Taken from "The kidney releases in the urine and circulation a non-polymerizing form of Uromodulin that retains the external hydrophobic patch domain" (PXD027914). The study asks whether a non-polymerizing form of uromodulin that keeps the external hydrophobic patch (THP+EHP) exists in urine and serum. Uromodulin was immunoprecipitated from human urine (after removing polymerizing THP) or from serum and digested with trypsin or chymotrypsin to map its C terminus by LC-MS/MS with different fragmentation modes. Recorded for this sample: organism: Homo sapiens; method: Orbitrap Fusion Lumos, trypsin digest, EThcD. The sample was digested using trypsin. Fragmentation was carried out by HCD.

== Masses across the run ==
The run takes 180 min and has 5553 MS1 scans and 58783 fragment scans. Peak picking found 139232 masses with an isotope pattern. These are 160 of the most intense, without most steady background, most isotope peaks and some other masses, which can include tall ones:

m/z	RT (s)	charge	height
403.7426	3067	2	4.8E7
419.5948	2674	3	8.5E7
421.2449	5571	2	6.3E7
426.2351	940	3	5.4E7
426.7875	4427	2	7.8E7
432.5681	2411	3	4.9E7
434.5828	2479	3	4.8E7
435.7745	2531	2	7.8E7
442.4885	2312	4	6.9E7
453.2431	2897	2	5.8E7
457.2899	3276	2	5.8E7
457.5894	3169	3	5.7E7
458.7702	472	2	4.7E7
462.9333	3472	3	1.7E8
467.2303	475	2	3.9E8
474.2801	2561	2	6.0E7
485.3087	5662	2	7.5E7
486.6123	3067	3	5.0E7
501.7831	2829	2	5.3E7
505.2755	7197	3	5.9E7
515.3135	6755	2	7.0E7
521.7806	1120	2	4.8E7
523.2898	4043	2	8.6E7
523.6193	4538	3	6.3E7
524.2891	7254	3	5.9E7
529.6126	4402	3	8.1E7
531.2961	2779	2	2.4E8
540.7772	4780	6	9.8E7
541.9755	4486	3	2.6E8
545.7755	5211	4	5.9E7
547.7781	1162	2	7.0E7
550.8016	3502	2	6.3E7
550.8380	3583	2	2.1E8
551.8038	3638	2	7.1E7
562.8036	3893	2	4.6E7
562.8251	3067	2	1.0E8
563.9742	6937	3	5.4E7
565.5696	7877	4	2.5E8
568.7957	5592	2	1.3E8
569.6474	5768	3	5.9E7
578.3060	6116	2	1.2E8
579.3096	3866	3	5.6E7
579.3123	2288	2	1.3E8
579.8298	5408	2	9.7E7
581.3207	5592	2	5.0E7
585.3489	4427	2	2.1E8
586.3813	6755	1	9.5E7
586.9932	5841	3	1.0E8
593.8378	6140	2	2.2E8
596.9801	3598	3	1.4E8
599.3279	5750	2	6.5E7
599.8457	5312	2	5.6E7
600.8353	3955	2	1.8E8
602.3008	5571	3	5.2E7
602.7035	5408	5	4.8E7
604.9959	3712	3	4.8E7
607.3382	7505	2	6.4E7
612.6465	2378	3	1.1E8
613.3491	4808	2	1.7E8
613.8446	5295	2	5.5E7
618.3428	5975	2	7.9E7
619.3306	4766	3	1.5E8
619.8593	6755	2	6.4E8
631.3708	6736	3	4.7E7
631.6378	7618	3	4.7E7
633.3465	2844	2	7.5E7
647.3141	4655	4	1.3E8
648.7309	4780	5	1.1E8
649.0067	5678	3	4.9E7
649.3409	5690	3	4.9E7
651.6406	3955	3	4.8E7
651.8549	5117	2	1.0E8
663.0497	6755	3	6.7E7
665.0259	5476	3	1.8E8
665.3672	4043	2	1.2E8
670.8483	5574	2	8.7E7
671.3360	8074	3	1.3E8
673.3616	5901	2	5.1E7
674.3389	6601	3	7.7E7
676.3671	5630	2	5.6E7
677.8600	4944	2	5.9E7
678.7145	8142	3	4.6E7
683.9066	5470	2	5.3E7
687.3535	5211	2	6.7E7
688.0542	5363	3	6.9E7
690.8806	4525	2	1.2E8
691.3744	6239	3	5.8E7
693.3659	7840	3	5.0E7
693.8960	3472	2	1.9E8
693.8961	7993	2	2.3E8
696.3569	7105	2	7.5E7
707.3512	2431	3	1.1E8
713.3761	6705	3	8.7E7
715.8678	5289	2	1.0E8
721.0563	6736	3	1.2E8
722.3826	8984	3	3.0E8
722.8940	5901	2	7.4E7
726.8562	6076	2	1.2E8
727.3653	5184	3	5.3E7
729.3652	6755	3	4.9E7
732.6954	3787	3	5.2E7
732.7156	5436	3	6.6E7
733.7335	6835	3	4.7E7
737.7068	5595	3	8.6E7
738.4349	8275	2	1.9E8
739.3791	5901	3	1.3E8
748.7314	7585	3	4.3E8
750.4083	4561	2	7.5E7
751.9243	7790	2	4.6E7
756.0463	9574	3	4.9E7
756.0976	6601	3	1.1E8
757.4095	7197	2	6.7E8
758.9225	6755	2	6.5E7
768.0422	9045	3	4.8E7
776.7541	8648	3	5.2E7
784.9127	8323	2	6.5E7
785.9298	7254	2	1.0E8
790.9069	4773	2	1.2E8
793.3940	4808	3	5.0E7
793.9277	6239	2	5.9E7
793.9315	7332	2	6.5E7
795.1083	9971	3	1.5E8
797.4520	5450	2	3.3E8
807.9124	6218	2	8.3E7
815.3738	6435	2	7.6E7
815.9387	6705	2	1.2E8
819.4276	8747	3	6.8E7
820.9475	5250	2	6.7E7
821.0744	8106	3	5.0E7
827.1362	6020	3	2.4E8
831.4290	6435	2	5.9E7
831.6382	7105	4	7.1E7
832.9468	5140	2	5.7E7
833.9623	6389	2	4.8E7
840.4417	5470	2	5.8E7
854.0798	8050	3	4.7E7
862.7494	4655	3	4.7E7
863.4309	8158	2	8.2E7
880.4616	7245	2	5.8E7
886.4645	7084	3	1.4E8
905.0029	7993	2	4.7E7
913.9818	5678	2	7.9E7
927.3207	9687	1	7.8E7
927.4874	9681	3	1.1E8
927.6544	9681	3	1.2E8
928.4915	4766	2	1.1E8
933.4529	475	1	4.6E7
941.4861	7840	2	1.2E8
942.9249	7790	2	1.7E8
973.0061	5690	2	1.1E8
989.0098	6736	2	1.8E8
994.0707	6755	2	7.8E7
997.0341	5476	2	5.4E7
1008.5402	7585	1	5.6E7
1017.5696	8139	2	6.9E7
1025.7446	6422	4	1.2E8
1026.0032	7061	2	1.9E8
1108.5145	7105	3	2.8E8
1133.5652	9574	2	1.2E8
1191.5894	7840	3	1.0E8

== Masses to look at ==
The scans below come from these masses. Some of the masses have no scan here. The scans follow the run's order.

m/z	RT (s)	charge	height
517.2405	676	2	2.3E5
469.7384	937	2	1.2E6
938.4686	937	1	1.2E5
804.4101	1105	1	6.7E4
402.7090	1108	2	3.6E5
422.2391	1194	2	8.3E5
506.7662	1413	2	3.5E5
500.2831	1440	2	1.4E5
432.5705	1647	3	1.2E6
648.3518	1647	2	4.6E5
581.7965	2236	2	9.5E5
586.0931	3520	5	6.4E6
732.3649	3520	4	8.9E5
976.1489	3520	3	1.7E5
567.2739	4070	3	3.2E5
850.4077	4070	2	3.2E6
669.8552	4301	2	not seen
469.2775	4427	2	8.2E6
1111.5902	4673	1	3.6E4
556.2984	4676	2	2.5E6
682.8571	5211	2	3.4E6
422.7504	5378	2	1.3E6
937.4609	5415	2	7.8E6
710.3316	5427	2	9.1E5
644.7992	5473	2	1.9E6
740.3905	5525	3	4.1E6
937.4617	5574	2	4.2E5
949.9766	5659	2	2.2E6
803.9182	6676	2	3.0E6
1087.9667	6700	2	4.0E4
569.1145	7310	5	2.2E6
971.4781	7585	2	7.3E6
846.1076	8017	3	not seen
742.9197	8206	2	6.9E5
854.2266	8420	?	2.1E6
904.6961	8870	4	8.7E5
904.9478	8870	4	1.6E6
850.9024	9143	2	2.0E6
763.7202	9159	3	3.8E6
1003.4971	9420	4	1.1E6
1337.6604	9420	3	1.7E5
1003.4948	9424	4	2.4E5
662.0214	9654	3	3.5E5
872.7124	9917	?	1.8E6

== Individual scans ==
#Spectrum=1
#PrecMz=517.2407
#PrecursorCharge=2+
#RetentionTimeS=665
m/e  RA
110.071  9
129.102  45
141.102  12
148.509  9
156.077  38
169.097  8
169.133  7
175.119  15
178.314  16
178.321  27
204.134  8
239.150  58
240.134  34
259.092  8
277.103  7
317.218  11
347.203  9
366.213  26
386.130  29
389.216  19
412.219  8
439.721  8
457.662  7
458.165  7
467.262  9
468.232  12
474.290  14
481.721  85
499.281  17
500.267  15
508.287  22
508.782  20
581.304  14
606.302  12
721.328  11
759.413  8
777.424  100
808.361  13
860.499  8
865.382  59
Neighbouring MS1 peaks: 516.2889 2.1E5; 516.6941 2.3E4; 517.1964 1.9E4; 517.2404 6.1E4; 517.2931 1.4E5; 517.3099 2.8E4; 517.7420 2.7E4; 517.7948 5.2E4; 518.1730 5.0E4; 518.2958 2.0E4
Proposed peptides:
#1 APGSDQMTAR (99%)
Fragment ions: 141.10 [a2+], 169.10 [b2+], 175.12 [y1+], 347.20 [y3+], 481.72 [y9++], 606.30 [y5+], 721.33 [y6+], 808.36 [y7+], 865.38 [y8+]

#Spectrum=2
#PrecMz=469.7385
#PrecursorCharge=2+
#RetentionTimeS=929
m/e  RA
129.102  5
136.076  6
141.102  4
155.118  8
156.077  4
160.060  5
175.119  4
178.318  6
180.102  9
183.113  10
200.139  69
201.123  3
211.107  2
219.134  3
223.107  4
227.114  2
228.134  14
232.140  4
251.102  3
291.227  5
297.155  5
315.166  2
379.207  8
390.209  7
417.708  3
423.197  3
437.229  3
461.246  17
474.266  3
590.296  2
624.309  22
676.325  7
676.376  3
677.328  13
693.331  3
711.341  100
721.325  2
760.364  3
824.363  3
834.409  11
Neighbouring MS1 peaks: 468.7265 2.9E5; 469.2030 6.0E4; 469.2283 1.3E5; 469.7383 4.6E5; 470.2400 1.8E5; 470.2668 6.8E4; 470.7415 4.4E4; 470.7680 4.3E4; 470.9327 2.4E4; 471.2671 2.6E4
Proposed peptides:
#1 NISYASAGR (85%)
#2 NLSYASAGR (15%)
Fragment ions for the first candidate: 136.08 [imm Y], 175.12 [y1+], 183.11 [internal IS-H2O], 200.14 [a2+], 201.12 [internal IS], 211.11 [b2-NH3+], 223.11 [internal SY-CO], 228.13 [b2+], 232.14 [y2+], 251.10 [internal SY], 297.16 [b3-H2O+], 315.17 [b3+], 390.21 [y4+], 461.25 [y5+], 624.31 [y6+], 693.33 [y7-H2O+], 711.34 [y7+]

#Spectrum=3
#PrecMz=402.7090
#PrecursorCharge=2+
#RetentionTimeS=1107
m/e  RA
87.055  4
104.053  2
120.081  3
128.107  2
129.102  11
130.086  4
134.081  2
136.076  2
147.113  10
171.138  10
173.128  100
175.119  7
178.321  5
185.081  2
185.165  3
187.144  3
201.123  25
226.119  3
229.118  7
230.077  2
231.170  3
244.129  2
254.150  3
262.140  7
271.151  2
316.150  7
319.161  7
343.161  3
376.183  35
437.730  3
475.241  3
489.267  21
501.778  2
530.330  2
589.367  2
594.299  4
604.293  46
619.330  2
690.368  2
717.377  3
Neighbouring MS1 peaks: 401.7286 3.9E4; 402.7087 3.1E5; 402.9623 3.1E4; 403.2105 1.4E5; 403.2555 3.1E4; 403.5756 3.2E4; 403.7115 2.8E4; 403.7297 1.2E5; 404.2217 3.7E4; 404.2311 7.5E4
Proposed peptides:
#1 SLDIGGDK (99%)
Fragment ions: 129.10 [y1-H2O+], 130.09 [y1-NH3+], 147.11 [y1+], 173.13 [a2+], 201.12 [b2+], 229.12 [internal LD], 230.08 [internal GGD], 244.13 [y2-H2O+], 262.14 [y2+], 316.15 [b3+], 319.16 [y3+], 343.16 [internal DIGG], 376.18 [y4+], 489.27 [y5+], 604.29 [y6+], 717.38 [y7+]

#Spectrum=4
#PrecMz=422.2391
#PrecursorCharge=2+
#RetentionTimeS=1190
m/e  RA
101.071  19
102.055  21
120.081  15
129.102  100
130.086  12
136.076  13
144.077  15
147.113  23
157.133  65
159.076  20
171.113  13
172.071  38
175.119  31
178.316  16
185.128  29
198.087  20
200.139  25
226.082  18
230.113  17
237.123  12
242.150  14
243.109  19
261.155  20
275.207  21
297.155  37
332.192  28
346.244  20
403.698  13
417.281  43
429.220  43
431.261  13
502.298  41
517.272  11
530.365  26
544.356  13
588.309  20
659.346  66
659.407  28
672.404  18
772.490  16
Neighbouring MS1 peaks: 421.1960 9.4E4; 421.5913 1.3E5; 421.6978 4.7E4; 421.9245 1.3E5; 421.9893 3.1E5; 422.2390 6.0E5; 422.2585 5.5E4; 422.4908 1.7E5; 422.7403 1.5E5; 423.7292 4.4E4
Proposed peptides: no peptide assigned
A peptide near this m/z would explain some peaks: TGRNPSTGAAIEIAAKK (4+, m/z 421.99): 147.11 [y1+], 159.08 [b2+], 275.21 [y2+], 346.24 [y3+], 417.28 [y4+], 429.22 [b4+], 530.37 [y5+], 659.41 [y6+], 772.49 [y7+]

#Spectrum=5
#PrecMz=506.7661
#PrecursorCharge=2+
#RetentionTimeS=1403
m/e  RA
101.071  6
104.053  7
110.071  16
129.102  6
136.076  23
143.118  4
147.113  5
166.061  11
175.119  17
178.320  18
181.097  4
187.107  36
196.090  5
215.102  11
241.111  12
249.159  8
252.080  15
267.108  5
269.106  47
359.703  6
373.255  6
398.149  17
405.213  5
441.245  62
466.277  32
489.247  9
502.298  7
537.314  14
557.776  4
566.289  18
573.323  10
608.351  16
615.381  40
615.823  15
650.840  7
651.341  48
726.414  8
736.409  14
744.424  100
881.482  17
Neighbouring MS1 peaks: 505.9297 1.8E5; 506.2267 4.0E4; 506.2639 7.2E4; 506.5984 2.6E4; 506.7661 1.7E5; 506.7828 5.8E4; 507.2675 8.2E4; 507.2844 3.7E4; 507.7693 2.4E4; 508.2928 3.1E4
Proposed peptides:
#1 MHELEVVR (99%)
Fragment ions: 104.05 [imm M], 110.07 [imm H], 175.12 [y1+], 241.11 [a2+], 267.11 [internal HE], 269.11 [b2+], 373.26 [y3+], 398.15 [b3+], 441.25 [y7++], 502.30 [y4+], 615.38 [y5+], 726.41 [y6-H2O+], 744.42 [y6+], 881.48 [y7+]
Another precursor seems to contribute: LYQAAPPPR (2+, m/z 506.78): 405.21 [b3+], 466.28 [y4+], 537.31 [y5+], 608.35 [y6+], 736.41 [y7+]

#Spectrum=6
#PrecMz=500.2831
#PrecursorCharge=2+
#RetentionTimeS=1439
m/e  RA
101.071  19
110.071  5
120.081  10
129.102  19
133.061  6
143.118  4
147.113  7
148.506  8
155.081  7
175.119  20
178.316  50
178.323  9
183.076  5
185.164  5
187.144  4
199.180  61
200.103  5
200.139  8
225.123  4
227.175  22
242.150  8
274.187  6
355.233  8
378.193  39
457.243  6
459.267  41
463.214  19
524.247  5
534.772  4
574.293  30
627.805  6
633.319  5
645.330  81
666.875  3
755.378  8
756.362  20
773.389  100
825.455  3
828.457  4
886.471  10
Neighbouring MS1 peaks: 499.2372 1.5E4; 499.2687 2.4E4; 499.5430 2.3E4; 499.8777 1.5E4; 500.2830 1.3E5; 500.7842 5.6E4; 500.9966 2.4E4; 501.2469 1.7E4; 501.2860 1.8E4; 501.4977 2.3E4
Proposed peptides:
#1 LLQADGQVR (99%)
Fragment ions: 101.07 [imm Q], 175.12 [y1+], 199.18 [a2+], 200.10 [internal QA], 227.18 [b2+], 242.15 [internal LQ], 274.19 [y2+], 355.23 [b3+], 378.19 [y7-H2O++], 459.27 [y4+], 574.29 [y5+], 645.33 [y6+], 755.38 [y7-H2O+], 756.36 [y7-NH3+], 773.39 [y7+], 886.47 [y8+]

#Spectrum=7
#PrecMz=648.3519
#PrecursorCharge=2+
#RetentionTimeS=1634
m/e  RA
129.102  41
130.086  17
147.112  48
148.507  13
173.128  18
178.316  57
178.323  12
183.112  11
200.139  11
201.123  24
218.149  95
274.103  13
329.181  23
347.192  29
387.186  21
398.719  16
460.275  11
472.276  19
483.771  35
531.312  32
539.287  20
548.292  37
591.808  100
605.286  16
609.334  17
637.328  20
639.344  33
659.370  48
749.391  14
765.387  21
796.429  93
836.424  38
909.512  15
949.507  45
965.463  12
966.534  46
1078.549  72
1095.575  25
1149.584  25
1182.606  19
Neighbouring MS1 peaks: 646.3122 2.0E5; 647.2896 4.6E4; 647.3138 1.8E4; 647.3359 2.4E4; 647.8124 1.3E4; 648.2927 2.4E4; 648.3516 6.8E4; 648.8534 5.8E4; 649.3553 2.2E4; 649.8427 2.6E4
Proposed peptides:
#1 LSEGLHQAIEAK (99%)
Fragment ions: 129.10 [y1-H2O+], 130.09 [y1-NH3+], 147.11 [y1+], 173.13 [a2+], 183.11 [b2-H2O+], 200.14 [y2-H2O+], 201.12 [b2+], 218.15 [y2+], 274.10 [internal SEG], 329.18 [y3-H2O+], 347.19 [y3+], 387.19 [b4+], 398.72 [y7++], 460.28 [y4+], 483.77 [y9++], 531.31 [y5+], 539.29 [y10-H2O++], 548.29 [y10++], 591.81 [y11++], 609.33 [a6+], 637.33 [b6+], 639.34 [parent-H2O++], 659.37 [y6+], 765.39 [b7+], 796.43 [y7+], 836.42 [b8+], 909.51 [y8+], 949.51 [b9+], 966.53 [y9+], 1078.55 [b10+], 1095.58 [y10+], 1149.58 [b11+], 1182.61 [y11+]

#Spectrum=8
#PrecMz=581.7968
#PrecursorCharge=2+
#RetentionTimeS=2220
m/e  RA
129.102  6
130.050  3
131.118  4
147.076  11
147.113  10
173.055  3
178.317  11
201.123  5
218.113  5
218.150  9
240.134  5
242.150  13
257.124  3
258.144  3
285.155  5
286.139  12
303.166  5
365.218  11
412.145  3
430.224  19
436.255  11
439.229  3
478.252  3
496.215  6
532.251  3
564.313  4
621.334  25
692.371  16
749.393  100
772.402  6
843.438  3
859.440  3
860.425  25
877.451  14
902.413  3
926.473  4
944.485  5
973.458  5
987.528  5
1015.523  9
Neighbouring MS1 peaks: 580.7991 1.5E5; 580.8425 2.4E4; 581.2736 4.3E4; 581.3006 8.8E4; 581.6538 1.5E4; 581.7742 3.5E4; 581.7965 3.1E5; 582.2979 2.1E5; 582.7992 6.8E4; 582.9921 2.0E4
Proposed peptides:
#1 GDLQGAGQAFAK (99%)
Fragment ions: 129.10 [y1-H2O+], 147.11 [y1+], 173.06 [b2+], 201.12 [y2-NH3+], 218.15 [y2+], 242.15 [internal LQ], 257.12 [internal QGA], 258.14 [a3+], 286.14 [b3+], 365.22 [y3+], 436.26 [y4+], 439.23 [y9++], 564.31 [y5+], 621.33 [y6+], 692.37 [y7+], 749.39 [y8+], 860.43 [y9-NH3+], 877.45 [y9+]

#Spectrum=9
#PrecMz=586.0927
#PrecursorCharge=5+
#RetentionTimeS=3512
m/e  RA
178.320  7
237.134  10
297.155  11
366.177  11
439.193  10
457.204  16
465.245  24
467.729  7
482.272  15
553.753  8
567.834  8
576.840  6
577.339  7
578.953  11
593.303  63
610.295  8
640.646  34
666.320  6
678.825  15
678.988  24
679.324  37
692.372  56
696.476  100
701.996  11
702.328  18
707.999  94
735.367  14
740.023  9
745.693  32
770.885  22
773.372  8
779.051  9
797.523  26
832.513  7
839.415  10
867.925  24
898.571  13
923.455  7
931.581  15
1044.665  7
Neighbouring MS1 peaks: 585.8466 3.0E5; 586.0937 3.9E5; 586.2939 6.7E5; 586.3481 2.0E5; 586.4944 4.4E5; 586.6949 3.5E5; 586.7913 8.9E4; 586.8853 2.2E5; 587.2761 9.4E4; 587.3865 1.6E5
Proposed peptides:
#1 HVEVQVLSDGQGHAIHLGDRDC(cam)SLQR (99%)
Fragment ions: 237.13 [b2+], 297.16 [b5++], 366.18 [b3+], 465.25 [b4+], 467.73 [y7++], 553.75 [y9++], 578.95 [y15+++], 593.30 [b5+], 610.30 [y10++], 640.65 [y17+++], 678.83 [y11++], 678.99 [y18+++], 679.32 [y18+++ isotope], 692.37 [b6+], 708.00 [y19+++], 735.37 [y12++], 745.69 [y20+++], 770.89 [y13++], 839.42 [y14++], 867.93 [y15++]

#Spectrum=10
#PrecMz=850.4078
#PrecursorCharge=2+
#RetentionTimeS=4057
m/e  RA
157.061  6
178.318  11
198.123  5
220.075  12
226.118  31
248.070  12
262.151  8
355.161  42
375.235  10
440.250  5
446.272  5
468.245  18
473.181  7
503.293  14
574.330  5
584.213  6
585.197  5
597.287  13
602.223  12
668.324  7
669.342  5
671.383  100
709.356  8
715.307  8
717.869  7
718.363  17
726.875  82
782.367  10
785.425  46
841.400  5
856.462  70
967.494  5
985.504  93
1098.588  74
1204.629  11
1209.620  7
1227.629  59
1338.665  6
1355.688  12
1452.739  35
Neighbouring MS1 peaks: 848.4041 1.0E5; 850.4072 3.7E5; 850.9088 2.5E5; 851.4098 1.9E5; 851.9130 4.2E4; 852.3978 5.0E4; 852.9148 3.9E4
Proposed peptides:
#1 C(cam)SPQELEANPAGALSR (99%)
Fragment ions: 198.12 [internal PQ-CO], 220.08 [a2+], 226.12 [internal PQ], 248.07 [b2+], 262.15 [y2+], 355.16 [internal PQE], 375.24 [y3+], 446.27 [y4+], 468.25 [internal PQEL], 473.18 [b4+], 503.29 [y5+], 574.33 [y6+], 584.21 [b5-H2O+], 585.20 [b5-NH3+], 597.29 [internal PQELE], 602.22 [b5+], 668.32 [internal PQELEA], 669.34 [y13-H2O++], 671.38 [y7+], 715.31 [b6+], 717.87 [y14-H2O++], 718.36 [y14-NH3++], 726.88 [y14++], 785.43 [y8+], 841.40 [parent-H2O++], 856.46 [y9+], 967.49 [y10-H2O+], 985.50 [y10+], 1098.59 [y11+], 1209.62 [y12-H2O+], 1227.63 [y12+], 1338.67 [y13-NH3+], 1355.69 [y13+], 1452.74 [y14+]

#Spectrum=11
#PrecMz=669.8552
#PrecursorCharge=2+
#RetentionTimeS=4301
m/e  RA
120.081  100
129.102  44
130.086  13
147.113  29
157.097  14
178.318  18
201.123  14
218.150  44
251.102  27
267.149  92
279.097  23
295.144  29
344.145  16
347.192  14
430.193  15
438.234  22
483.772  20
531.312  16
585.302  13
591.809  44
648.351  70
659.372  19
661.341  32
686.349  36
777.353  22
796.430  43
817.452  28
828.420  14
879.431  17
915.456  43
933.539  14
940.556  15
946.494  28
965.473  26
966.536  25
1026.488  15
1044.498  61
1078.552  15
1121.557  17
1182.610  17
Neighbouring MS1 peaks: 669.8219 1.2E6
Compared with scan 7, this peptide measures about 43.01 Da heavier. Recurring here: scan 7's y3+, y5+, y6+, y7+, y9+, y9++, y11+ and y11++. Shifted by that mass: scan 7's b4+ to 430.19, b8+ to 879.43, b10+ to 1121.56.
Proposed peptides:
#1 (carb)-LSEGLHQAIEAK (90%)
Fragment ions: 129.10 [a1+], 130.09 [y1-NH3+], 147.11 [y1+], 157.10 [b1+], 201.12 [y2-NH3+], 218.15 [y2+], 347.19 [y3+], 430.19 [b4+], 483.77 [y9++], 531.31 [y5+], 591.81 [y11++], 659.37 [y6+], 661.34 [parent-NH3++], 796.43 [y7+], 879.43 [b8+], 966.54 [y9+], 1078.55 [y10-NH3+], 1121.56 [b10+], 1182.61 [y11+]

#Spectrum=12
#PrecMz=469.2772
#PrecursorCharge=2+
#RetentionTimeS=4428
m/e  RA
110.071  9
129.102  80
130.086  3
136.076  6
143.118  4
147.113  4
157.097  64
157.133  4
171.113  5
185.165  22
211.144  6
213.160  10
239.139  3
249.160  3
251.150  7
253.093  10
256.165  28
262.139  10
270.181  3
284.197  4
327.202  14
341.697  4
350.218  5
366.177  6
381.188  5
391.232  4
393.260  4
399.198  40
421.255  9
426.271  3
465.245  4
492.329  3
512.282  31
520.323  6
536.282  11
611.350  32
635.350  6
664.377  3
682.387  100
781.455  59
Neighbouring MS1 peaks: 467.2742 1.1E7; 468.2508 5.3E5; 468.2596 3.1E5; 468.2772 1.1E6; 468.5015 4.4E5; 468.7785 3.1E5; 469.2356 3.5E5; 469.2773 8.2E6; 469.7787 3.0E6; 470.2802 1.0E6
Proposed peptides:
#1 (carb)-IVAVLHDK (85%)
Fragment ions: 110.07 [imm H], 129.10 [a1+], 130.09 [y1-NH3+], 143.12 [internal VA-CO], 147.11 [y1+], 157.10 [b1+], 171.11 [internal VA], 185.17 [internal VL-CO], 213.16 [internal VL], 251.15 [internal LH], 253.09 [internal HD], 256.17 [b2+], 262.14 [y2+], 270.18 [internal VAV], 284.20 [internal AVL], 327.20 [b3+], 341.70 [y6++], 350.22 [internal VLH], 366.18 [internal LHD], 381.19 [y3-H2O+], 391.23 [y7++], 399.20 [y3+], 421.26 [internal AVLH], 426.27 [b4+], 465.25 [internal VLHD], 512.28 [y4+], 611.35 [y5+], 664.38 [y6-H2O+], 682.39 [y6+], 781.46 [y7+]

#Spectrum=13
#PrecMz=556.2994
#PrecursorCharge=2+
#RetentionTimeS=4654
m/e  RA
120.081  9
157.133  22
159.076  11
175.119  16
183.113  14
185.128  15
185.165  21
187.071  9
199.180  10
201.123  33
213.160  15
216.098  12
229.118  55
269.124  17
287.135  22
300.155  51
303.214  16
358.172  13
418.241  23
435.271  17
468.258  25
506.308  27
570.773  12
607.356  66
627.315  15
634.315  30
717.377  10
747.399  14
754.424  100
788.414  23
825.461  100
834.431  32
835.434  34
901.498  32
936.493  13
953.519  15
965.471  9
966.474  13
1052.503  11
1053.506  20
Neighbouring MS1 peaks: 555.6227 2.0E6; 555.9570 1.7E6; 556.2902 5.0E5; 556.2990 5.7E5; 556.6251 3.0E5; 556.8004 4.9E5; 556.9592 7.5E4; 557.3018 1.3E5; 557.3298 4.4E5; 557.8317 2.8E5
Proposed peptides:
#1 ASQAFTAFLR (99%)
Fragment ions: 120.08 [imm F], 159.08 [b2+], 175.12 [y1+], 216.10 [internal SQ], 269.12 [b3-H2O+], 287.14 [b3+], 358.17 [b4+], 418.24 [y3-NH3+], 435.27 [y3+], 468.26 [y8-H2O++], 506.31 [y4+], 607.36 [y5+], 754.42 [y6+], 825.46 [y7+], 936.49 [y8-NH3+], 953.52 [y8+]
Another precursor seems to contribute: IDAILSSMSITDDRK (3+, m/z 555.62): 229.12 [b2+], 300.16 [b3+], 303.21 [y2+], 634.32 [y5+], 747.40 [y6+], 834.43 [y7+], 965.47 [y8+], 1052.50 [y9+]

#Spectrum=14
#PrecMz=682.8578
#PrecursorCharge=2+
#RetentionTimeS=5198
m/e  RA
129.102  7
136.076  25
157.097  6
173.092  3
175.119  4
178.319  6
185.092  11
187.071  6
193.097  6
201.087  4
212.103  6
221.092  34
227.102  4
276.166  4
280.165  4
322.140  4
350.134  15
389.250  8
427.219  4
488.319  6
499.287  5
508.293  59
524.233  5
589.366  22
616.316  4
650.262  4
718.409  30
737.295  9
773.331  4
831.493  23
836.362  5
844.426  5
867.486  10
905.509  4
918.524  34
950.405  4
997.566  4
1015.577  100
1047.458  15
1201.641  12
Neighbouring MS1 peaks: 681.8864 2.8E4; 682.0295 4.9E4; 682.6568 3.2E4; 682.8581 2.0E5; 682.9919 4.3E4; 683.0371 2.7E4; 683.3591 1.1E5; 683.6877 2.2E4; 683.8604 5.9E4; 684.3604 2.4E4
Proposed peptides:
#1 YGEPSLETVLTR (75%)
#2 YGEPSIETVLTR (25%)
Fragment ions for the first candidate: 136.08 [imm Y], 157.10 [internal PS-CO], 175.12 [y1+], 185.09 [internal PS], 187.07 [internal GE], 193.10 [a2+], 221.09 [b2+], 227.10 [internal EP], 276.17 [y2+], 322.14 [a3+], 350.13 [b3+], 389.25 [y3+], 427.22 [internal EPSL], 488.32 [y4+], 499.29 [y9-H2O++], 508.29 [y9++], 589.37 [y5+], 718.41 [y6+], 831.49 [y7+], 918.52 [y8+], 997.57 [y9-H2O+], 1015.58 [y9+], 1201.64 [y11+]

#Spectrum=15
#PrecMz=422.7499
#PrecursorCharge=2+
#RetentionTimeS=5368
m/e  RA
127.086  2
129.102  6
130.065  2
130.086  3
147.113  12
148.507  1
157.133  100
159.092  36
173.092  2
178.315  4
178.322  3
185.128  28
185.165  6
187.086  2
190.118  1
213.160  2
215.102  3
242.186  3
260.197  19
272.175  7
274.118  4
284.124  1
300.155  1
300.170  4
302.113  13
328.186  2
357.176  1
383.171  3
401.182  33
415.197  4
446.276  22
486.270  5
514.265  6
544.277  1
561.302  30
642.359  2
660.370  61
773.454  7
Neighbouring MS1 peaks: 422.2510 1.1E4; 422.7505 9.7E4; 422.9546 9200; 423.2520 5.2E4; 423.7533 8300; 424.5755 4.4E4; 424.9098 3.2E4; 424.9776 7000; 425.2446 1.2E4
Proposed peptides:
#1 ALVDWLK (95%)
Fragment ions: 129.10 [y1-H2O+], 130.09 [y1-NH3+], 147.11 [y1+], 157.13 [a2+], 159.09 [imm W], 185.13 [b2+], 185.17 [internal LV-CO], 213.16 [internal LV], 215.10 [internal VD], 242.19 [y2-H2O+], 260.20 [y2+], 272.18 [internal WL-CO], 274.12 [internal DW-CO], 300.17 [internal WL], 302.11 [internal DW], 328.19 [internal LVD], 401.18 [internal VDW], 415.20 [internal DWL], 446.28 [y3+], 514.27 [internal LVDW], 544.28 [y4-NH3+], 561.30 [y4+], 642.36 [y5-H2O+], 660.37 [y5+], 773.45 [y6+]

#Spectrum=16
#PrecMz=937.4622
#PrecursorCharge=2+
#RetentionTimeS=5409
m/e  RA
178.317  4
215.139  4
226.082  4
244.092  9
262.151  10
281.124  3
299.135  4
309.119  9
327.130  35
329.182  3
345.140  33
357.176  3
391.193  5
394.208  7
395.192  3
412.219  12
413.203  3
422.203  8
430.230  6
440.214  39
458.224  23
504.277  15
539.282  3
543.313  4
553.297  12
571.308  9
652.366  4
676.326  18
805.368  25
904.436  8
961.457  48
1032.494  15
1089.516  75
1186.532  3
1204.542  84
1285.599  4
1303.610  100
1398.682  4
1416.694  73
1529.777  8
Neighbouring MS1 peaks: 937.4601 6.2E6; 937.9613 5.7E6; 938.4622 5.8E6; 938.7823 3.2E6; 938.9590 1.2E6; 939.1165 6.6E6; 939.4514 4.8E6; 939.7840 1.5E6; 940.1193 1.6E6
Proposed peptides:
#1 ENTIIVDGAGVEGDIESR (99%)
Fragment ions: 215.14 [internal TI], 226.08 [b2-H2O+], 244.09 [b2+], 262.15 [y2+], 327.13 [b3-H2O+], 329.18 [internal NTI], 345.14 [b3+], 357.18 [internal AGVE], 391.19 [y3+], 430.23 [a4+], 440.21 [b4-H2O+], 458.22 [b4+], 504.28 [y4+], 543.31 [a5+], 553.30 [b5-H2O+], 571.31 [b5+], 652.37 [b6-H2O+], 676.33 [y6+], 805.37 [y7+], 904.44 [y8+], 961.46 [y9+], 1032.49 [y10+], 1089.52 [y11+], 1186.53 [y12-H2O+], 1204.54 [y12+], 1285.60 [y13-H2O+], 1303.61 [y13+], 1398.68 [y14-H2O+], 1416.69 [y14+], 1529.78 [y15+]

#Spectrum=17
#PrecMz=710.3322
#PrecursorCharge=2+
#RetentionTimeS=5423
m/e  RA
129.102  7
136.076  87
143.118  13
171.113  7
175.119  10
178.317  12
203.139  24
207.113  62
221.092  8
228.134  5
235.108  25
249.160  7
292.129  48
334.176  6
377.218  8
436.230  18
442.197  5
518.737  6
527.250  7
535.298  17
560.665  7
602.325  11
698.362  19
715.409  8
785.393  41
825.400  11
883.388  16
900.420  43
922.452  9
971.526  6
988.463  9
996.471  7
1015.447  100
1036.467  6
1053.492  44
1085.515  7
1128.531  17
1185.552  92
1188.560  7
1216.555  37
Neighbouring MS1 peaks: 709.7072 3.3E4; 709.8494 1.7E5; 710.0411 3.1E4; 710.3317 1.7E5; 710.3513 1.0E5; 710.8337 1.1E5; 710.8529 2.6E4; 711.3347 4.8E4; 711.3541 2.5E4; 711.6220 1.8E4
Proposed peptides:
#1 AYGLDDSYVNFR (99%)
Fragment ions: 136.08 [imm Y], 143.12 [internal GL-CO], 171.11 [internal GL], 175.12 [y1+], 207.11 [a2+], 221.09 [internal YG], 235.11 [b2+], 292.13 [b3+], 334.18 [internal YGL], 436.23 [y3+], 442.20 [y7-NH3++], 535.30 [y4+], 698.36 [y5+], 785.39 [y6+], 883.39 [y7-NH3+], 900.42 [y7+], 1015.45 [y8+], 1128.53 [y9+], 1185.55 [y10+]

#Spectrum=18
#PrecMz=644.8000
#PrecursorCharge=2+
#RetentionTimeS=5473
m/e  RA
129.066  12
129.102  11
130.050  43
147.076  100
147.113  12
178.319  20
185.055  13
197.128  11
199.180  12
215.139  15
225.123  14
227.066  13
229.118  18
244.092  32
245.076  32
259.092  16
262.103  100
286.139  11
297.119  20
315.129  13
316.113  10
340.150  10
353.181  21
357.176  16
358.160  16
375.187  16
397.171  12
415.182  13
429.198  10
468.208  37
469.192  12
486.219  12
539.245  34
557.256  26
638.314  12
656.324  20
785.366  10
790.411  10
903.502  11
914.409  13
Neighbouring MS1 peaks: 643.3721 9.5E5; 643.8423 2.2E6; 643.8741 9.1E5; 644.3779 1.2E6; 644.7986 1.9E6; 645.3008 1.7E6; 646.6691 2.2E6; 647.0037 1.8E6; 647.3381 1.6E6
Proposed peptides:
#1 ELQDAVEELDQ (99%)
Fragment ions: 129.07 [y1-H2O+], 130.05 [y1-NH3+], 147.08 [y1+], 215.14 [a2+], 225.12 [b2-H2O+], 229.12 [internal VE], 244.09 [y2-H2O+], 245.08 [y2-NH3+], 259.09 [internal EE], 262.10 [y2+], 286.14 [internal DAV], 315.13 [internal QDA], 353.18 [b3-H2O+], 357.18 [y3-H2O+], 358.16 [y3-NH3+], 375.19 [y3+], 415.18 [internal DAVE], 429.20 [internal AVEE], 468.21 [b4-H2O+], 469.19 [b4-NH3+], 486.22 [b4+], 539.25 [b5-H2O+], 557.26 [b5+], 638.31 [b6-H2O+], 656.32 [b6+], 785.37 [b7+], 914.41 [b8+]

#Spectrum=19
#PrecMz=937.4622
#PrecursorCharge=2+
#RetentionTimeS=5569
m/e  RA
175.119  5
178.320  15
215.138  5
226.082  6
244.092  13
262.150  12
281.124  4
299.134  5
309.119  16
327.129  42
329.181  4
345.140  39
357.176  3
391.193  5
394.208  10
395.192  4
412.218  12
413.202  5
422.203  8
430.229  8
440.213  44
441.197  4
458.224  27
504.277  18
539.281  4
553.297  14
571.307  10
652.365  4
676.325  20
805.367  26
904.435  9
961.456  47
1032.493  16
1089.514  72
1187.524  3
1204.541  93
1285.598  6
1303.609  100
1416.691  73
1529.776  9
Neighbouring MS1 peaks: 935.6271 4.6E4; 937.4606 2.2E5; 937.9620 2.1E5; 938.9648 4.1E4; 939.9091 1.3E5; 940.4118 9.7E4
The same precursor as scan 16, but 3 min later. Recurring here: that scan's y8+, y9+, y10+, y11+, y12+, y13+, y14+ and y15+.
Proposed peptides:
#1 ENTIIVDGAGVEGDIESR (99%)
Fragment ions: 175.12 [y1+], 215.14 [internal TI], 226.08 [b2-H2O+], 244.09 [b2+], 262.15 [y2+], 327.13 [b3-H2O+], 329.18 [internal NTI], 345.14 [b3+], 357.18 [internal AGVE], 391.19 [y3+], 430.23 [a4+], 440.21 [b4-H2O+], 441.20 [b4-NH3+], 458.22 [b4+], 504.28 [y4+], 553.30 [b5-H2O+], 571.31 [b5+], 652.37 [b6-H2O+], 676.33 [y6+], 805.37 [y7+], 904.44 [y8+], 961.46 [y9+], 1032.49 [y10+], 1089.51 [y11+], 1187.52 [y12-NH3+], 1204.54 [y12+], 1285.60 [y13-H2O+], 1303.61 [y13+], 1416.69 [y14+], 1529.78 [y15+]

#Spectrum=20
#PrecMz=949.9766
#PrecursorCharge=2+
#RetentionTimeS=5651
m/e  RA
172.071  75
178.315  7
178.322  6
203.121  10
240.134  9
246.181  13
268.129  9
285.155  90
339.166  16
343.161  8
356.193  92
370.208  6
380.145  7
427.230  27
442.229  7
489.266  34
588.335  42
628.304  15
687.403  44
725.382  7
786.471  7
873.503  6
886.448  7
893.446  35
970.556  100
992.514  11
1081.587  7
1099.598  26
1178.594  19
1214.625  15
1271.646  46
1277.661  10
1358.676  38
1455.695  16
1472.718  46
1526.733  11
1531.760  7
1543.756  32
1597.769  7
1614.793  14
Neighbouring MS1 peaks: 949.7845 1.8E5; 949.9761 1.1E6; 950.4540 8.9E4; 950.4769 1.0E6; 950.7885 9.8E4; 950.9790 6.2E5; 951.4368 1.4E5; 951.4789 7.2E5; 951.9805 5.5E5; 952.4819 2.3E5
Proposed peptides:
#1 (carb)-QIAANSGDEPSVVVNEVK (90%)
Fragment ions: 172.07 [b1+], 246.18 [y2+], 268.13 [b2-NH3+], 285.16 [b2+], 339.17 [b3-NH3+], 343.16 [internal VNE], 356.19 [b3+], 370.21 [internal IAAN], 427.23 [b4+], 442.23 [internal VVNE], 489.27 [y4+], 588.34 [y5+], 628.30 [b6+], 687.40 [y6+], 786.47 [y7+], 873.50 [y8+], 970.56 [y9+], 1081.59 [y10-H2O+], 1099.60 [y10+], 1214.63 [y11+], 1271.65 [y12+], 1358.68 [y13+], 1455.70 [y14-NH3+], 1472.72 [y14+], 1526.73 [y15-NH3+], 1543.76 [y15+], 1597.77 [y16-NH3+], 1614.79 [y16+]

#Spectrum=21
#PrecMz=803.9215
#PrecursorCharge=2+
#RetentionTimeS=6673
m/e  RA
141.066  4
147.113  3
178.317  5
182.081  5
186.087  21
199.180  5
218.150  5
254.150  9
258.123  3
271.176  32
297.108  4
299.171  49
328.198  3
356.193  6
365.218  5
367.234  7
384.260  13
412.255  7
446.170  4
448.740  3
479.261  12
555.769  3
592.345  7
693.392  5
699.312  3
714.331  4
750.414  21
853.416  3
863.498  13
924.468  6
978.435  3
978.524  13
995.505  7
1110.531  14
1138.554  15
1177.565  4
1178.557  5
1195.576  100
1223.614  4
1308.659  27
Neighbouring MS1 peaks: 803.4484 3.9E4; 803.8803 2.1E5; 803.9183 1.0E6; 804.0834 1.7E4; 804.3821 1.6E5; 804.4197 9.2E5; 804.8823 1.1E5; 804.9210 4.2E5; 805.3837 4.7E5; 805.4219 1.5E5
Proposed peptides:
#1 GGALIGC(cam)DLGTLNFAK (90%)
Fragment ions: 147.11 [y1+], 186.09 [b3+], 218.15 [y2+], 271.18 [a4+], 299.17 [b4+], 365.22 [y3+], 384.26 [a5+], 412.26 [b5+], 446.17 [internal IGC(cam)D], 479.26 [y4+], 592.35 [y5+], 693.39 [y6+], 750.41 [y7+], 863.50 [y8+], 978.52 [y9+], 1138.55 [y10+], 1177.57 [y11-H2O+], 1178.56 [y11-NH3+], 1195.58 [y11+], 1308.66 [y12+]
Another precursor seems to contribute: AWEGRNPLADLSDY (2+, m/z 803.88): 182.08 [y1+], 258.12 [b2+], 297.11 [y2+], 714.33 [b6+], 924.47 [b8+], 995.51 [b9+], 1110.53 [b10+], 1223.61 [b11+]

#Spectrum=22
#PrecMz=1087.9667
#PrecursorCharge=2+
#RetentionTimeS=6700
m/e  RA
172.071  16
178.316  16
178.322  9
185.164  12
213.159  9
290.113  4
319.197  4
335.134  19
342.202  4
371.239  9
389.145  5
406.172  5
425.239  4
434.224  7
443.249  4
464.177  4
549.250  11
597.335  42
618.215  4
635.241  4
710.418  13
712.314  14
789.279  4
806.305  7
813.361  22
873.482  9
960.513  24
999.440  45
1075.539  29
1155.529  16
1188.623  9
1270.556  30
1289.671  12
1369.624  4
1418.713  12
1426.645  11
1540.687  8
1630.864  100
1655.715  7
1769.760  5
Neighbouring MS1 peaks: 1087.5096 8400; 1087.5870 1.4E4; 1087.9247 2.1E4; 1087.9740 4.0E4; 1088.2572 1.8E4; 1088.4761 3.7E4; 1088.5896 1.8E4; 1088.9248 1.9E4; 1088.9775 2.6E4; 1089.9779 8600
Proposed peptides:
#1 (carb)-QYANDNGVDGVWTYDDATK (85%)
Fragment ions: 172.07 [b1+], 319.20 [y3+], 335.13 [b2+], 389.15 [b3-NH3+], 406.17 [b3+], 434.22 [y4+], 464.18 [internal YAND], 549.25 [y5+], 618.22 [b5-NH3+], 635.24 [b5+], 712.31 [y6+], 789.28 [b7-NH3+], 806.31 [b7+], 813.36 [y7+], 999.44 [y8+], 1155.53 [y10+], 1270.56 [y11+], 1369.62 [y12+], 1426.65 [y13+], 1540.69 [y14+], 1655.72 [y15+], 1769.76 [y16+]

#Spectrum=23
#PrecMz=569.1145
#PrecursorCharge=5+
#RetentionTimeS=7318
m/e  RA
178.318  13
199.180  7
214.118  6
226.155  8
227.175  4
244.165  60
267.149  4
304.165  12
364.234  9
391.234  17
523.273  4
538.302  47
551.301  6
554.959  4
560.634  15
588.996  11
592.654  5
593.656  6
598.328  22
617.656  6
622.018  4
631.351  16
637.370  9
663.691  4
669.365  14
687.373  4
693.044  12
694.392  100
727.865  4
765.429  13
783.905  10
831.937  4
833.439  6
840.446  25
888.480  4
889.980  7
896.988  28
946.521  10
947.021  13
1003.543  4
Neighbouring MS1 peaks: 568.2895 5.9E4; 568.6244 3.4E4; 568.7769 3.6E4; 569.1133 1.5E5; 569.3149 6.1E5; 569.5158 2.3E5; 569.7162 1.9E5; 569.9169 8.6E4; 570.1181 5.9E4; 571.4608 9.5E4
Proposed peptides:
#1 LLHTIDEHHKDINLLVNAAGVFFPK (99%)
Fragment ions: 199.18 [a2+], 214.12 [internal VN], 226.16 [y2-H2O+], 227.18 [b2+], 244.17 [y2+], 304.17 [internal GVF], 364.23 [b3+], 391.23 [y3+], 538.30 [y4+], 560.63 [b14+++], 598.33 [b15+++], 631.35 [b16+++], 637.37 [y5+], 669.37 [b17+++], 693.04 [b18+++], 694.39 [y6+], 765.43 [y7+], 783.91 [b13++], 831.94 [b14-NH3++], 840.45 [b14++], 888.48 [b15-NH3++], 896.99 [b15++], 946.52 [b16++], 947.02 [b16++ isotope], 1003.54 [b17++]

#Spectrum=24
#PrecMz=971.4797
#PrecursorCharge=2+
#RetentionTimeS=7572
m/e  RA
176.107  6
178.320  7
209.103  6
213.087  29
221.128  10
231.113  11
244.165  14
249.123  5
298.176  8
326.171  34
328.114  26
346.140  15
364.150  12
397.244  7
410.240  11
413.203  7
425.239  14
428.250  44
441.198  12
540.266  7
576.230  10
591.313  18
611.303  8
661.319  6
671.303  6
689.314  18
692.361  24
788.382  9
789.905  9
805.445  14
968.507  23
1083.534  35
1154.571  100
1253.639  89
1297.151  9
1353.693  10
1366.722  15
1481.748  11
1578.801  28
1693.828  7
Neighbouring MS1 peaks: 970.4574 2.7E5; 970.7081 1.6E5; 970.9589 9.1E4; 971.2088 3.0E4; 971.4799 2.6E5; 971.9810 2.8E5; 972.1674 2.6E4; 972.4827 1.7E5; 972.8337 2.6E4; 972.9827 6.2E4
Proposed peptides:
#1 FTDPDIVADYITYPSPK (99%)
Fragment ions: 213.09 [internal DP], 221.13 [a2+], 231.11 [b2-H2O+], 244.17 [y2+], 249.12 [b2+], 326.17 [internal PDI], 328.11 [internal DPD], 346.14 [b3-H2O+], 364.15 [b3+], 410.24 [y4-H2O+], 425.24 [internal PDIV], 428.25 [y4+], 441.20 [internal DPDI], 576.23 [b5+], 591.31 [y5+], 611.30 [internal PDIVAD], 661.32 [a6+], 671.30 [b6-H2O+], 689.31 [b6+], 692.36 [y6+], 788.38 [b7+], 789.91 [y14++], 805.45 [y7+], 968.51 [y8+], 1083.53 [y9+], 1154.57 [y10+], 1253.64 [y11+], 1366.72 [y12+], 1481.75 [y13+], 1578.80 [y14+], 1693.83 [y15+]

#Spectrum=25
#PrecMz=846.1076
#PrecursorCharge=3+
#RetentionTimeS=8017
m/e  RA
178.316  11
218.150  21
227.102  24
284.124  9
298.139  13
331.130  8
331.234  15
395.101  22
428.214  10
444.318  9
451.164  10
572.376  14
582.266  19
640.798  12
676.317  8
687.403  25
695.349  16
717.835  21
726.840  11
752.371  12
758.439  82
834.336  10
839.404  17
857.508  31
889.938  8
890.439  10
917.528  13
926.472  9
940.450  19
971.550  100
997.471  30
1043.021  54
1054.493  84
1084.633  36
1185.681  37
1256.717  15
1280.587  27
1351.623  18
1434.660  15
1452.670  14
Proposed peptides:
#1 YRFDLGSTGGPEATLNVADQLIAK (99%)
Fragment ions: 218.15 [y2+], 227.10 [internal PE], 284.12 [internal GPE], 298.14 [internal PEA], 331.23 [y3+], 428.21 [internal ADQL], 444.32 [y4+], 572.38 [y5+], 582.27 [b4+], 640.80 [b12++], 676.32 [b13++], 687.40 [y6+], 695.35 [b5+], 717.84 [b14-H2O++], 726.84 [b14++], 752.37 [b6+], 758.44 [y7+], 839.40 [b7+], 857.51 [y8+], 889.94 [b17++], 890.44 [b17++ isotope], 940.45 [b8+], 971.55 [y9+], 997.47 [b9+], 1054.49 [b10+], 1084.63 [y10+], 1185.68 [y11+], 1256.72 [y12+], 1280.59 [b12+], 1351.62 [b13+], 1434.66 [b14-H2O+], 1452.67 [b14+]

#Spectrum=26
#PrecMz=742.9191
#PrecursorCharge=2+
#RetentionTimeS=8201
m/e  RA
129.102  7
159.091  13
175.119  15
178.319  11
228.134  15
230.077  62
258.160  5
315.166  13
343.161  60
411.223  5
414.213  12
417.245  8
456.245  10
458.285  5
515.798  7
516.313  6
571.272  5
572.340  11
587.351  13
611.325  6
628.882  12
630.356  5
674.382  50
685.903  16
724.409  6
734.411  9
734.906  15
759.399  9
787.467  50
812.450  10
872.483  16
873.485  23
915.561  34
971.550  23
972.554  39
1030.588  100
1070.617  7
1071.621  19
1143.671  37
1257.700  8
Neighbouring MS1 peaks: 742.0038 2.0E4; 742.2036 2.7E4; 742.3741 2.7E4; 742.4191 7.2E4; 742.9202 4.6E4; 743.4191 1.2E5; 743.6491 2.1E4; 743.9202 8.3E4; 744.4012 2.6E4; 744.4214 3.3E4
Proposed peptides: unidentified
A peptide near this m/z would explain some peaks: DNLIDKLSAVLER (2+, m/z 743.42): 175.12 [y1+], 230.08 [b2+], 343.16 [b3+], 417.25 [y3+], 456.25 [b4+], 516.31 [y4+], 571.27 [b5+], 587.35 [y5+], 674.38 [y6+], 787.47 [y7+], 812.45 [b7+], 915.56 [y8+], 1030.59 [y9+], 1143.67 [y10+]

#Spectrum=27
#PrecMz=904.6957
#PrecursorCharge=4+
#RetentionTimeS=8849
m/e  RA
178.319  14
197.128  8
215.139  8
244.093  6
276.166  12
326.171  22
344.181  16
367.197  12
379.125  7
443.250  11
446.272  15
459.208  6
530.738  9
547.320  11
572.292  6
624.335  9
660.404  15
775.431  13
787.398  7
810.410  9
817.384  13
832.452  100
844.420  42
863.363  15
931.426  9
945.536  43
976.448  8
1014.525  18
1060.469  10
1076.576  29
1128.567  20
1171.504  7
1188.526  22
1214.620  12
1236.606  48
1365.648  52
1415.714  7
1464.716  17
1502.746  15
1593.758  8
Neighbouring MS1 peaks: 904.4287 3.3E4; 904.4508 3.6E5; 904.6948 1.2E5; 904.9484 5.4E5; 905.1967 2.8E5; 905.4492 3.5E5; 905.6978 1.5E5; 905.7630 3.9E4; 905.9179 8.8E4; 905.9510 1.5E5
Proposed peptides:
#1 SNNLDQLTDWLKDHKITEVEC(cam)MIGDLTGITR (90%)
Fragment ions: 197.13 [internal LT-H2O], 215.14 [internal LT], 244.09 [internal DQ], 276.17 [y2+], 326.17 [internal ITE-H2O], 344.18 [internal ITE], 443.25 [internal ITEV], 446.27 [y4+], 459.21 [internal TEVE], 547.32 [y5+], 660.40 [y6+], 775.43 [y7+], 832.45 [y8+], 945.54 [y9+], 1076.58 [y10+], 1236.61 [y11+], 1365.65 [y12+], 1464.72 [y13+], 1593.76 [y14+]

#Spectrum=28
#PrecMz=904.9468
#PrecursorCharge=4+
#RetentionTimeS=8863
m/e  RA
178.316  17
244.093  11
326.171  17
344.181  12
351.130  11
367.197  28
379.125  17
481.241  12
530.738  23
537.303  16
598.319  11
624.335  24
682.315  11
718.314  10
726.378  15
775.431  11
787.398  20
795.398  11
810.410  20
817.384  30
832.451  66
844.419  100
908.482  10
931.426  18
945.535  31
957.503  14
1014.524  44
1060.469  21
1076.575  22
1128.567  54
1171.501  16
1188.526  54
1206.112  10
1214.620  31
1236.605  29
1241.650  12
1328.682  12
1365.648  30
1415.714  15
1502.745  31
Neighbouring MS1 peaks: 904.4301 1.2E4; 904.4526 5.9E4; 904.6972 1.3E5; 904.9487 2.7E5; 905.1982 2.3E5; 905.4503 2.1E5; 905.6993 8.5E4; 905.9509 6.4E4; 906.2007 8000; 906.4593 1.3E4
Proposed peptides:
#1 SN(deam)NLDQLTDWLKDHKITEVEC(cam)MIGDLTGITR (35%)
#2 SNN(deam)LDQLTDWLKDHKITEVEC(cam)MIGDLTGITR (20%)
#3 SNNLDQ(deam)LTDWLKDHKITEVEC(cam)MIGDLTGITR (5%)
Fragment ions for the first candidate: 326.17 [internal ITE-H2O], 344.18 [internal ITE], 775.43 [y7+], 832.45 [y8+], 945.54 [y9+], 1076.58 [y10+], 1188.53 [b10+], 1236.61 [y11+], 1365.65 [y12+]

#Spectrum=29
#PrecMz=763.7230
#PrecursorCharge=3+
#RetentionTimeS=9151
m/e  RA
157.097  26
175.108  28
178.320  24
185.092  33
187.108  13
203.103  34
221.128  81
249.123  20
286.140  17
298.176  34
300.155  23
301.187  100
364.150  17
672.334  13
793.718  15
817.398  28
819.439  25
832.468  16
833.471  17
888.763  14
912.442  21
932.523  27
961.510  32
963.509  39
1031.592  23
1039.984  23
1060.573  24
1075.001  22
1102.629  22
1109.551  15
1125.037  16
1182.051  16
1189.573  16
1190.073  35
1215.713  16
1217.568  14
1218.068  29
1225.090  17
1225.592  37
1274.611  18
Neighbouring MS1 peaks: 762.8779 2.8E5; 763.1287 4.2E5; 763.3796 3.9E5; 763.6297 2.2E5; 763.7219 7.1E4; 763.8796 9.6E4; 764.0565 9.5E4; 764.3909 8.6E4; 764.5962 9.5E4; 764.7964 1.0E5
Proposed peptides:
#1 TFDPTYGYELAVIIQDGMKK (90%)
Fragment ions: 221.13 [a2+], 249.12 [b2+], 364.15 [b3+], 819.44 [y7+], 932.52 [y8+], 963.51 [y17++], 1031.59 [y9+], 1102.63 [y10+], 1215.71 [y11+]
Another precursor seems to contribute: TTLADVAGC(cam)DEAKEEVGELVEFLRDPGK (4+, m/z 762.88): 203.10 [b2+], 301.19 [y3+], 832.47 [y7+], 961.51 [y8+], 1060.57 [y9+]

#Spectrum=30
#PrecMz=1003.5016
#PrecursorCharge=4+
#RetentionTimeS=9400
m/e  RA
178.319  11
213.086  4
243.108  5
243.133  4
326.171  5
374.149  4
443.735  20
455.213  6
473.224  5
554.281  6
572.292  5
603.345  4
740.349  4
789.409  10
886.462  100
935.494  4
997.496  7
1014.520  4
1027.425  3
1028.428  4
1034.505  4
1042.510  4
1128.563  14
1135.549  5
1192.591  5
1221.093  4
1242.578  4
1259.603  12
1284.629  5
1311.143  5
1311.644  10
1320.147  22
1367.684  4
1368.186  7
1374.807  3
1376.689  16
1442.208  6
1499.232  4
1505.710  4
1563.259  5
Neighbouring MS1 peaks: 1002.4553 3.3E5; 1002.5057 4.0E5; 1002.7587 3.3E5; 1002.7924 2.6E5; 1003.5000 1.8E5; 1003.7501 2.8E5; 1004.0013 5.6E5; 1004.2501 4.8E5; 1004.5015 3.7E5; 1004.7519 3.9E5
Proposed peptides:
#1 ETLEVLGVHC(cam)FGYQASEIVHIGQAIMNQPGEQNTLK (90%)
Fragment ions: 213.09 [b2-H2O+], 243.11 [internal NQ], 243.13 [internal LE], 326.17 [b3-H2O+], 374.15 [internal MNQ], 443.74 [y8++], 455.21 [b4-H2O+], 473.22 [b4+], 554.28 [b5-H2O+], 572.29 [b5+], 603.35 [y5+], 789.41 [y7+], 886.46 [y8+], 997.50 [y9-NH3+], 1014.52 [y9+], 1042.51 [b28+++], 1128.56 [y10+], 1135.55 [b20++], 1242.58 [y11-NH3+], 1259.60 [y11+], 1284.63 [b23++], 1311.14 [b24-H2O++], 1311.64 [b24-NH3++], 1320.15 [b24++], 1367.68 [b25-H2O++], 1368.19 [b25-NH3++], 1376.69 [b25++], 1442.21 [b26++], 1499.23 [b27++], 1505.71 [b13+], 1563.26 [b28++]

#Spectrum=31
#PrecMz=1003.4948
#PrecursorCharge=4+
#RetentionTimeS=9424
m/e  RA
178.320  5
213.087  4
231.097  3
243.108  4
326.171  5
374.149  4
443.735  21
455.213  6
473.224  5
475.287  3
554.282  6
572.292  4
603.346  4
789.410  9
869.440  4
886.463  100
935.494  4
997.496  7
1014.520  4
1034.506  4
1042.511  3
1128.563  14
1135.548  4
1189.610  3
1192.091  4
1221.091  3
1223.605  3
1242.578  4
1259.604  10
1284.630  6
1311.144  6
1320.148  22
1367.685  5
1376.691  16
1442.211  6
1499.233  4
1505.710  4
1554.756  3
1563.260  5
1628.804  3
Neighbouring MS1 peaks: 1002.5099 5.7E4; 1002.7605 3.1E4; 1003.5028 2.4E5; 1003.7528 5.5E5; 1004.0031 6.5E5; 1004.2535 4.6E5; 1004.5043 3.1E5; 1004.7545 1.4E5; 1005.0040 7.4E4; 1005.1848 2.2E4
The same precursor as scan 30 and at about the same time. Recurring here: that scan's b28+++, y5+, y7+, y8+, y8++, y9+, y10+ and y11+.
Proposed peptides:
#1 ETLEVLGVHC(cam)FGYQASEIVHIGQAIMNQPGEQNTLK (90%)
Fragment ions: 213.09 [b2-H2O+], 231.10 [b2+], 243.11 [internal NQ], 326.17 [b3-H2O+], 374.15 [internal MNQ], 443.74 [y8++], 455.21 [b4-H2O+], 473.22 [b4+], 475.29 [y4+], 554.28 [b5-H2O+], 572.29 [b5+], 603.35 [y5+], 789.41 [y7+], 869.44 [y8-NH3+], 886.46 [y8+], 997.50 [y9-NH3+], 1014.52 [y9+], 1042.51 [b28+++], 1128.56 [y10+], 1135.55 [b20++], 1189.61 [y22++], 1192.09 [b21++], 1242.58 [y11-NH3+], 1259.60 [y11+], 1284.63 [b23++], 1311.14 [b24-H2O++], 1320.15 [b24++], 1367.69 [b25-H2O++], 1376.69 [b25++], 1442.21 [b26++], 1499.23 [b27++], 1505.71 [b13+], 1554.76 [y14-NH3+], 1563.26 [b28++], 1628.80 [y15+]

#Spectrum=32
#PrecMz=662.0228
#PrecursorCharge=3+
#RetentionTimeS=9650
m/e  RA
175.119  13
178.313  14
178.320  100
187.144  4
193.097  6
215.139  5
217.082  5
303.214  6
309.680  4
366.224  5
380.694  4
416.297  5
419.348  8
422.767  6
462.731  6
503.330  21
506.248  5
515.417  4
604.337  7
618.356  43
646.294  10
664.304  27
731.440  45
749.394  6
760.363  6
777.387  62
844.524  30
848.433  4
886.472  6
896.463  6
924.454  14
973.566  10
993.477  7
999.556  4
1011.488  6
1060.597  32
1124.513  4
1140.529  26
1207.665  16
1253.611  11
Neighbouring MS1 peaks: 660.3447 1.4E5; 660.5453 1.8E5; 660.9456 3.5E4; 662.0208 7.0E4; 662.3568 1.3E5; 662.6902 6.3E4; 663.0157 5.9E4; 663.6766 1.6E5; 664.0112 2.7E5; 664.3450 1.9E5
Proposed peptides:
#1 (carb)-RESFTLFSELLDSIKR (65%)
Fragment ions: 175.12 [y1+], 187.14 [internal TL-CO], 215.14 [internal TL], 217.08 [internal ES], 303.21 [y2+], 309.68 [y5++], 366.22 [y6++], 416.30 [y3+], 422.77 [y7++], 462.73 [b7++], 503.33 [y4+], 506.25 [b8++], 604.34 [y10++], 618.36 [y5+], 646.29 [b5-H2O+], 664.30 [b5+], 731.44 [y6+], 749.39 [a6+], 760.36 [b6-NH3+], 777.39 [b6+], 844.52 [y7+], 896.46 [b15-H2O++], 924.45 [b7+], 973.57 [y8+], 993.48 [b8-H2O+], 1011.49 [b8+], 1060.60 [y9+], 1140.53 [b9+], 1207.67 [y10+], 1253.61 [b10+]

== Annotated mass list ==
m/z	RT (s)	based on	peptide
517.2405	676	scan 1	APGSDQMTAR
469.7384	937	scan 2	NISYASAGR
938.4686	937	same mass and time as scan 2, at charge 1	NISYASAGR
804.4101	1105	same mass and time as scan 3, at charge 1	SLDIGGDK
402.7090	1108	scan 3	SLDIGGDK
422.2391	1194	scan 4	unknown
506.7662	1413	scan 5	MHELEVVR
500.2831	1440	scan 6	LLQADGQVR
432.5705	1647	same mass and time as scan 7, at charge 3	LSEGLHQAIEAK
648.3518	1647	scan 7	LSEGLHQAIEAK
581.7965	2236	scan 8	GDLQGAGQAFAK
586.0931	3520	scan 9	HVEVQVLSDGQGHAIHLGDRDC(cam)SLQR
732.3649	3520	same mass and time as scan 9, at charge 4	HVEVQVLSDGQGHAIHLGDRDC(cam)SLQR
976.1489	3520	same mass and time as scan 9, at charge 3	HVEVQVLSDGQGHAIHLGDRDC(cam)SLQR
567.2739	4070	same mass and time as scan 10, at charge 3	C(cam)SPQELEANPAGALSR
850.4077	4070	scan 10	C(cam)SPQELEANPAGALSR
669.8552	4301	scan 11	(carb)-LSEGLHQAIEAK
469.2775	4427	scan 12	(carb)-IVAVLHDK
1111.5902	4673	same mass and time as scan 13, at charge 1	ASQAFTAFLR
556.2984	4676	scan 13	ASQAFTAFLR
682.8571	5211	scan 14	YGEPSLETVLTR (I or L uncertain)
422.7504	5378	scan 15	ALVDWLK
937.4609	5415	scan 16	ENTIIVDGAGVEGDIESR
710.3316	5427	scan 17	AYGLDDSYVNFR
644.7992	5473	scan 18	ELQDAVEELDQ
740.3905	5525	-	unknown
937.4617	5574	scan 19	ENTIIVDGAGVEGDIESR
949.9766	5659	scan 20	(carb)-QIAANSGDEPSVVVNEVK
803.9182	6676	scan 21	GGALIGC(cam)DLGTLNFAK
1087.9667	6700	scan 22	(carb)-QYANDNGVDGVWTYDDATK
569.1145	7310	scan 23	LLHTIDEHHKDINLLVNAAGVFFPK
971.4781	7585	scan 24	FTDPDIVADYITYPSPK
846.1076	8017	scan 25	YRFDLGSTGGPEATLNVADQLIAK
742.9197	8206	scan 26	unknown
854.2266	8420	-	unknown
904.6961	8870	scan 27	SNNLDQLTDWLKDHKITEVEC(cam)MIGDLTGITR
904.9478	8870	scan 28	SN(deam)NLDQLTDWLKDHKITEVEC(cam)MIGDLTGITR (only a guess)
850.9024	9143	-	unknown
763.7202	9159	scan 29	TFDPTYGYELAVIIQDGMKK
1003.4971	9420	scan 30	ETLEVLGVHC(cam)FGYQASEIVHIGQAIMNQPGEQNTLK
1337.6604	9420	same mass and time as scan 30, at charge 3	ETLEVLGVHC(cam)FGYQASEIVHIGQAIMNQPGEQNTLK
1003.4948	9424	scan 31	ETLEVLGVHC(cam)FGYQASEIVHIGQAIMNQPGEQNTLK
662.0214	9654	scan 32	(carb)-RESFTLFSELLDSIKR (uncertain)
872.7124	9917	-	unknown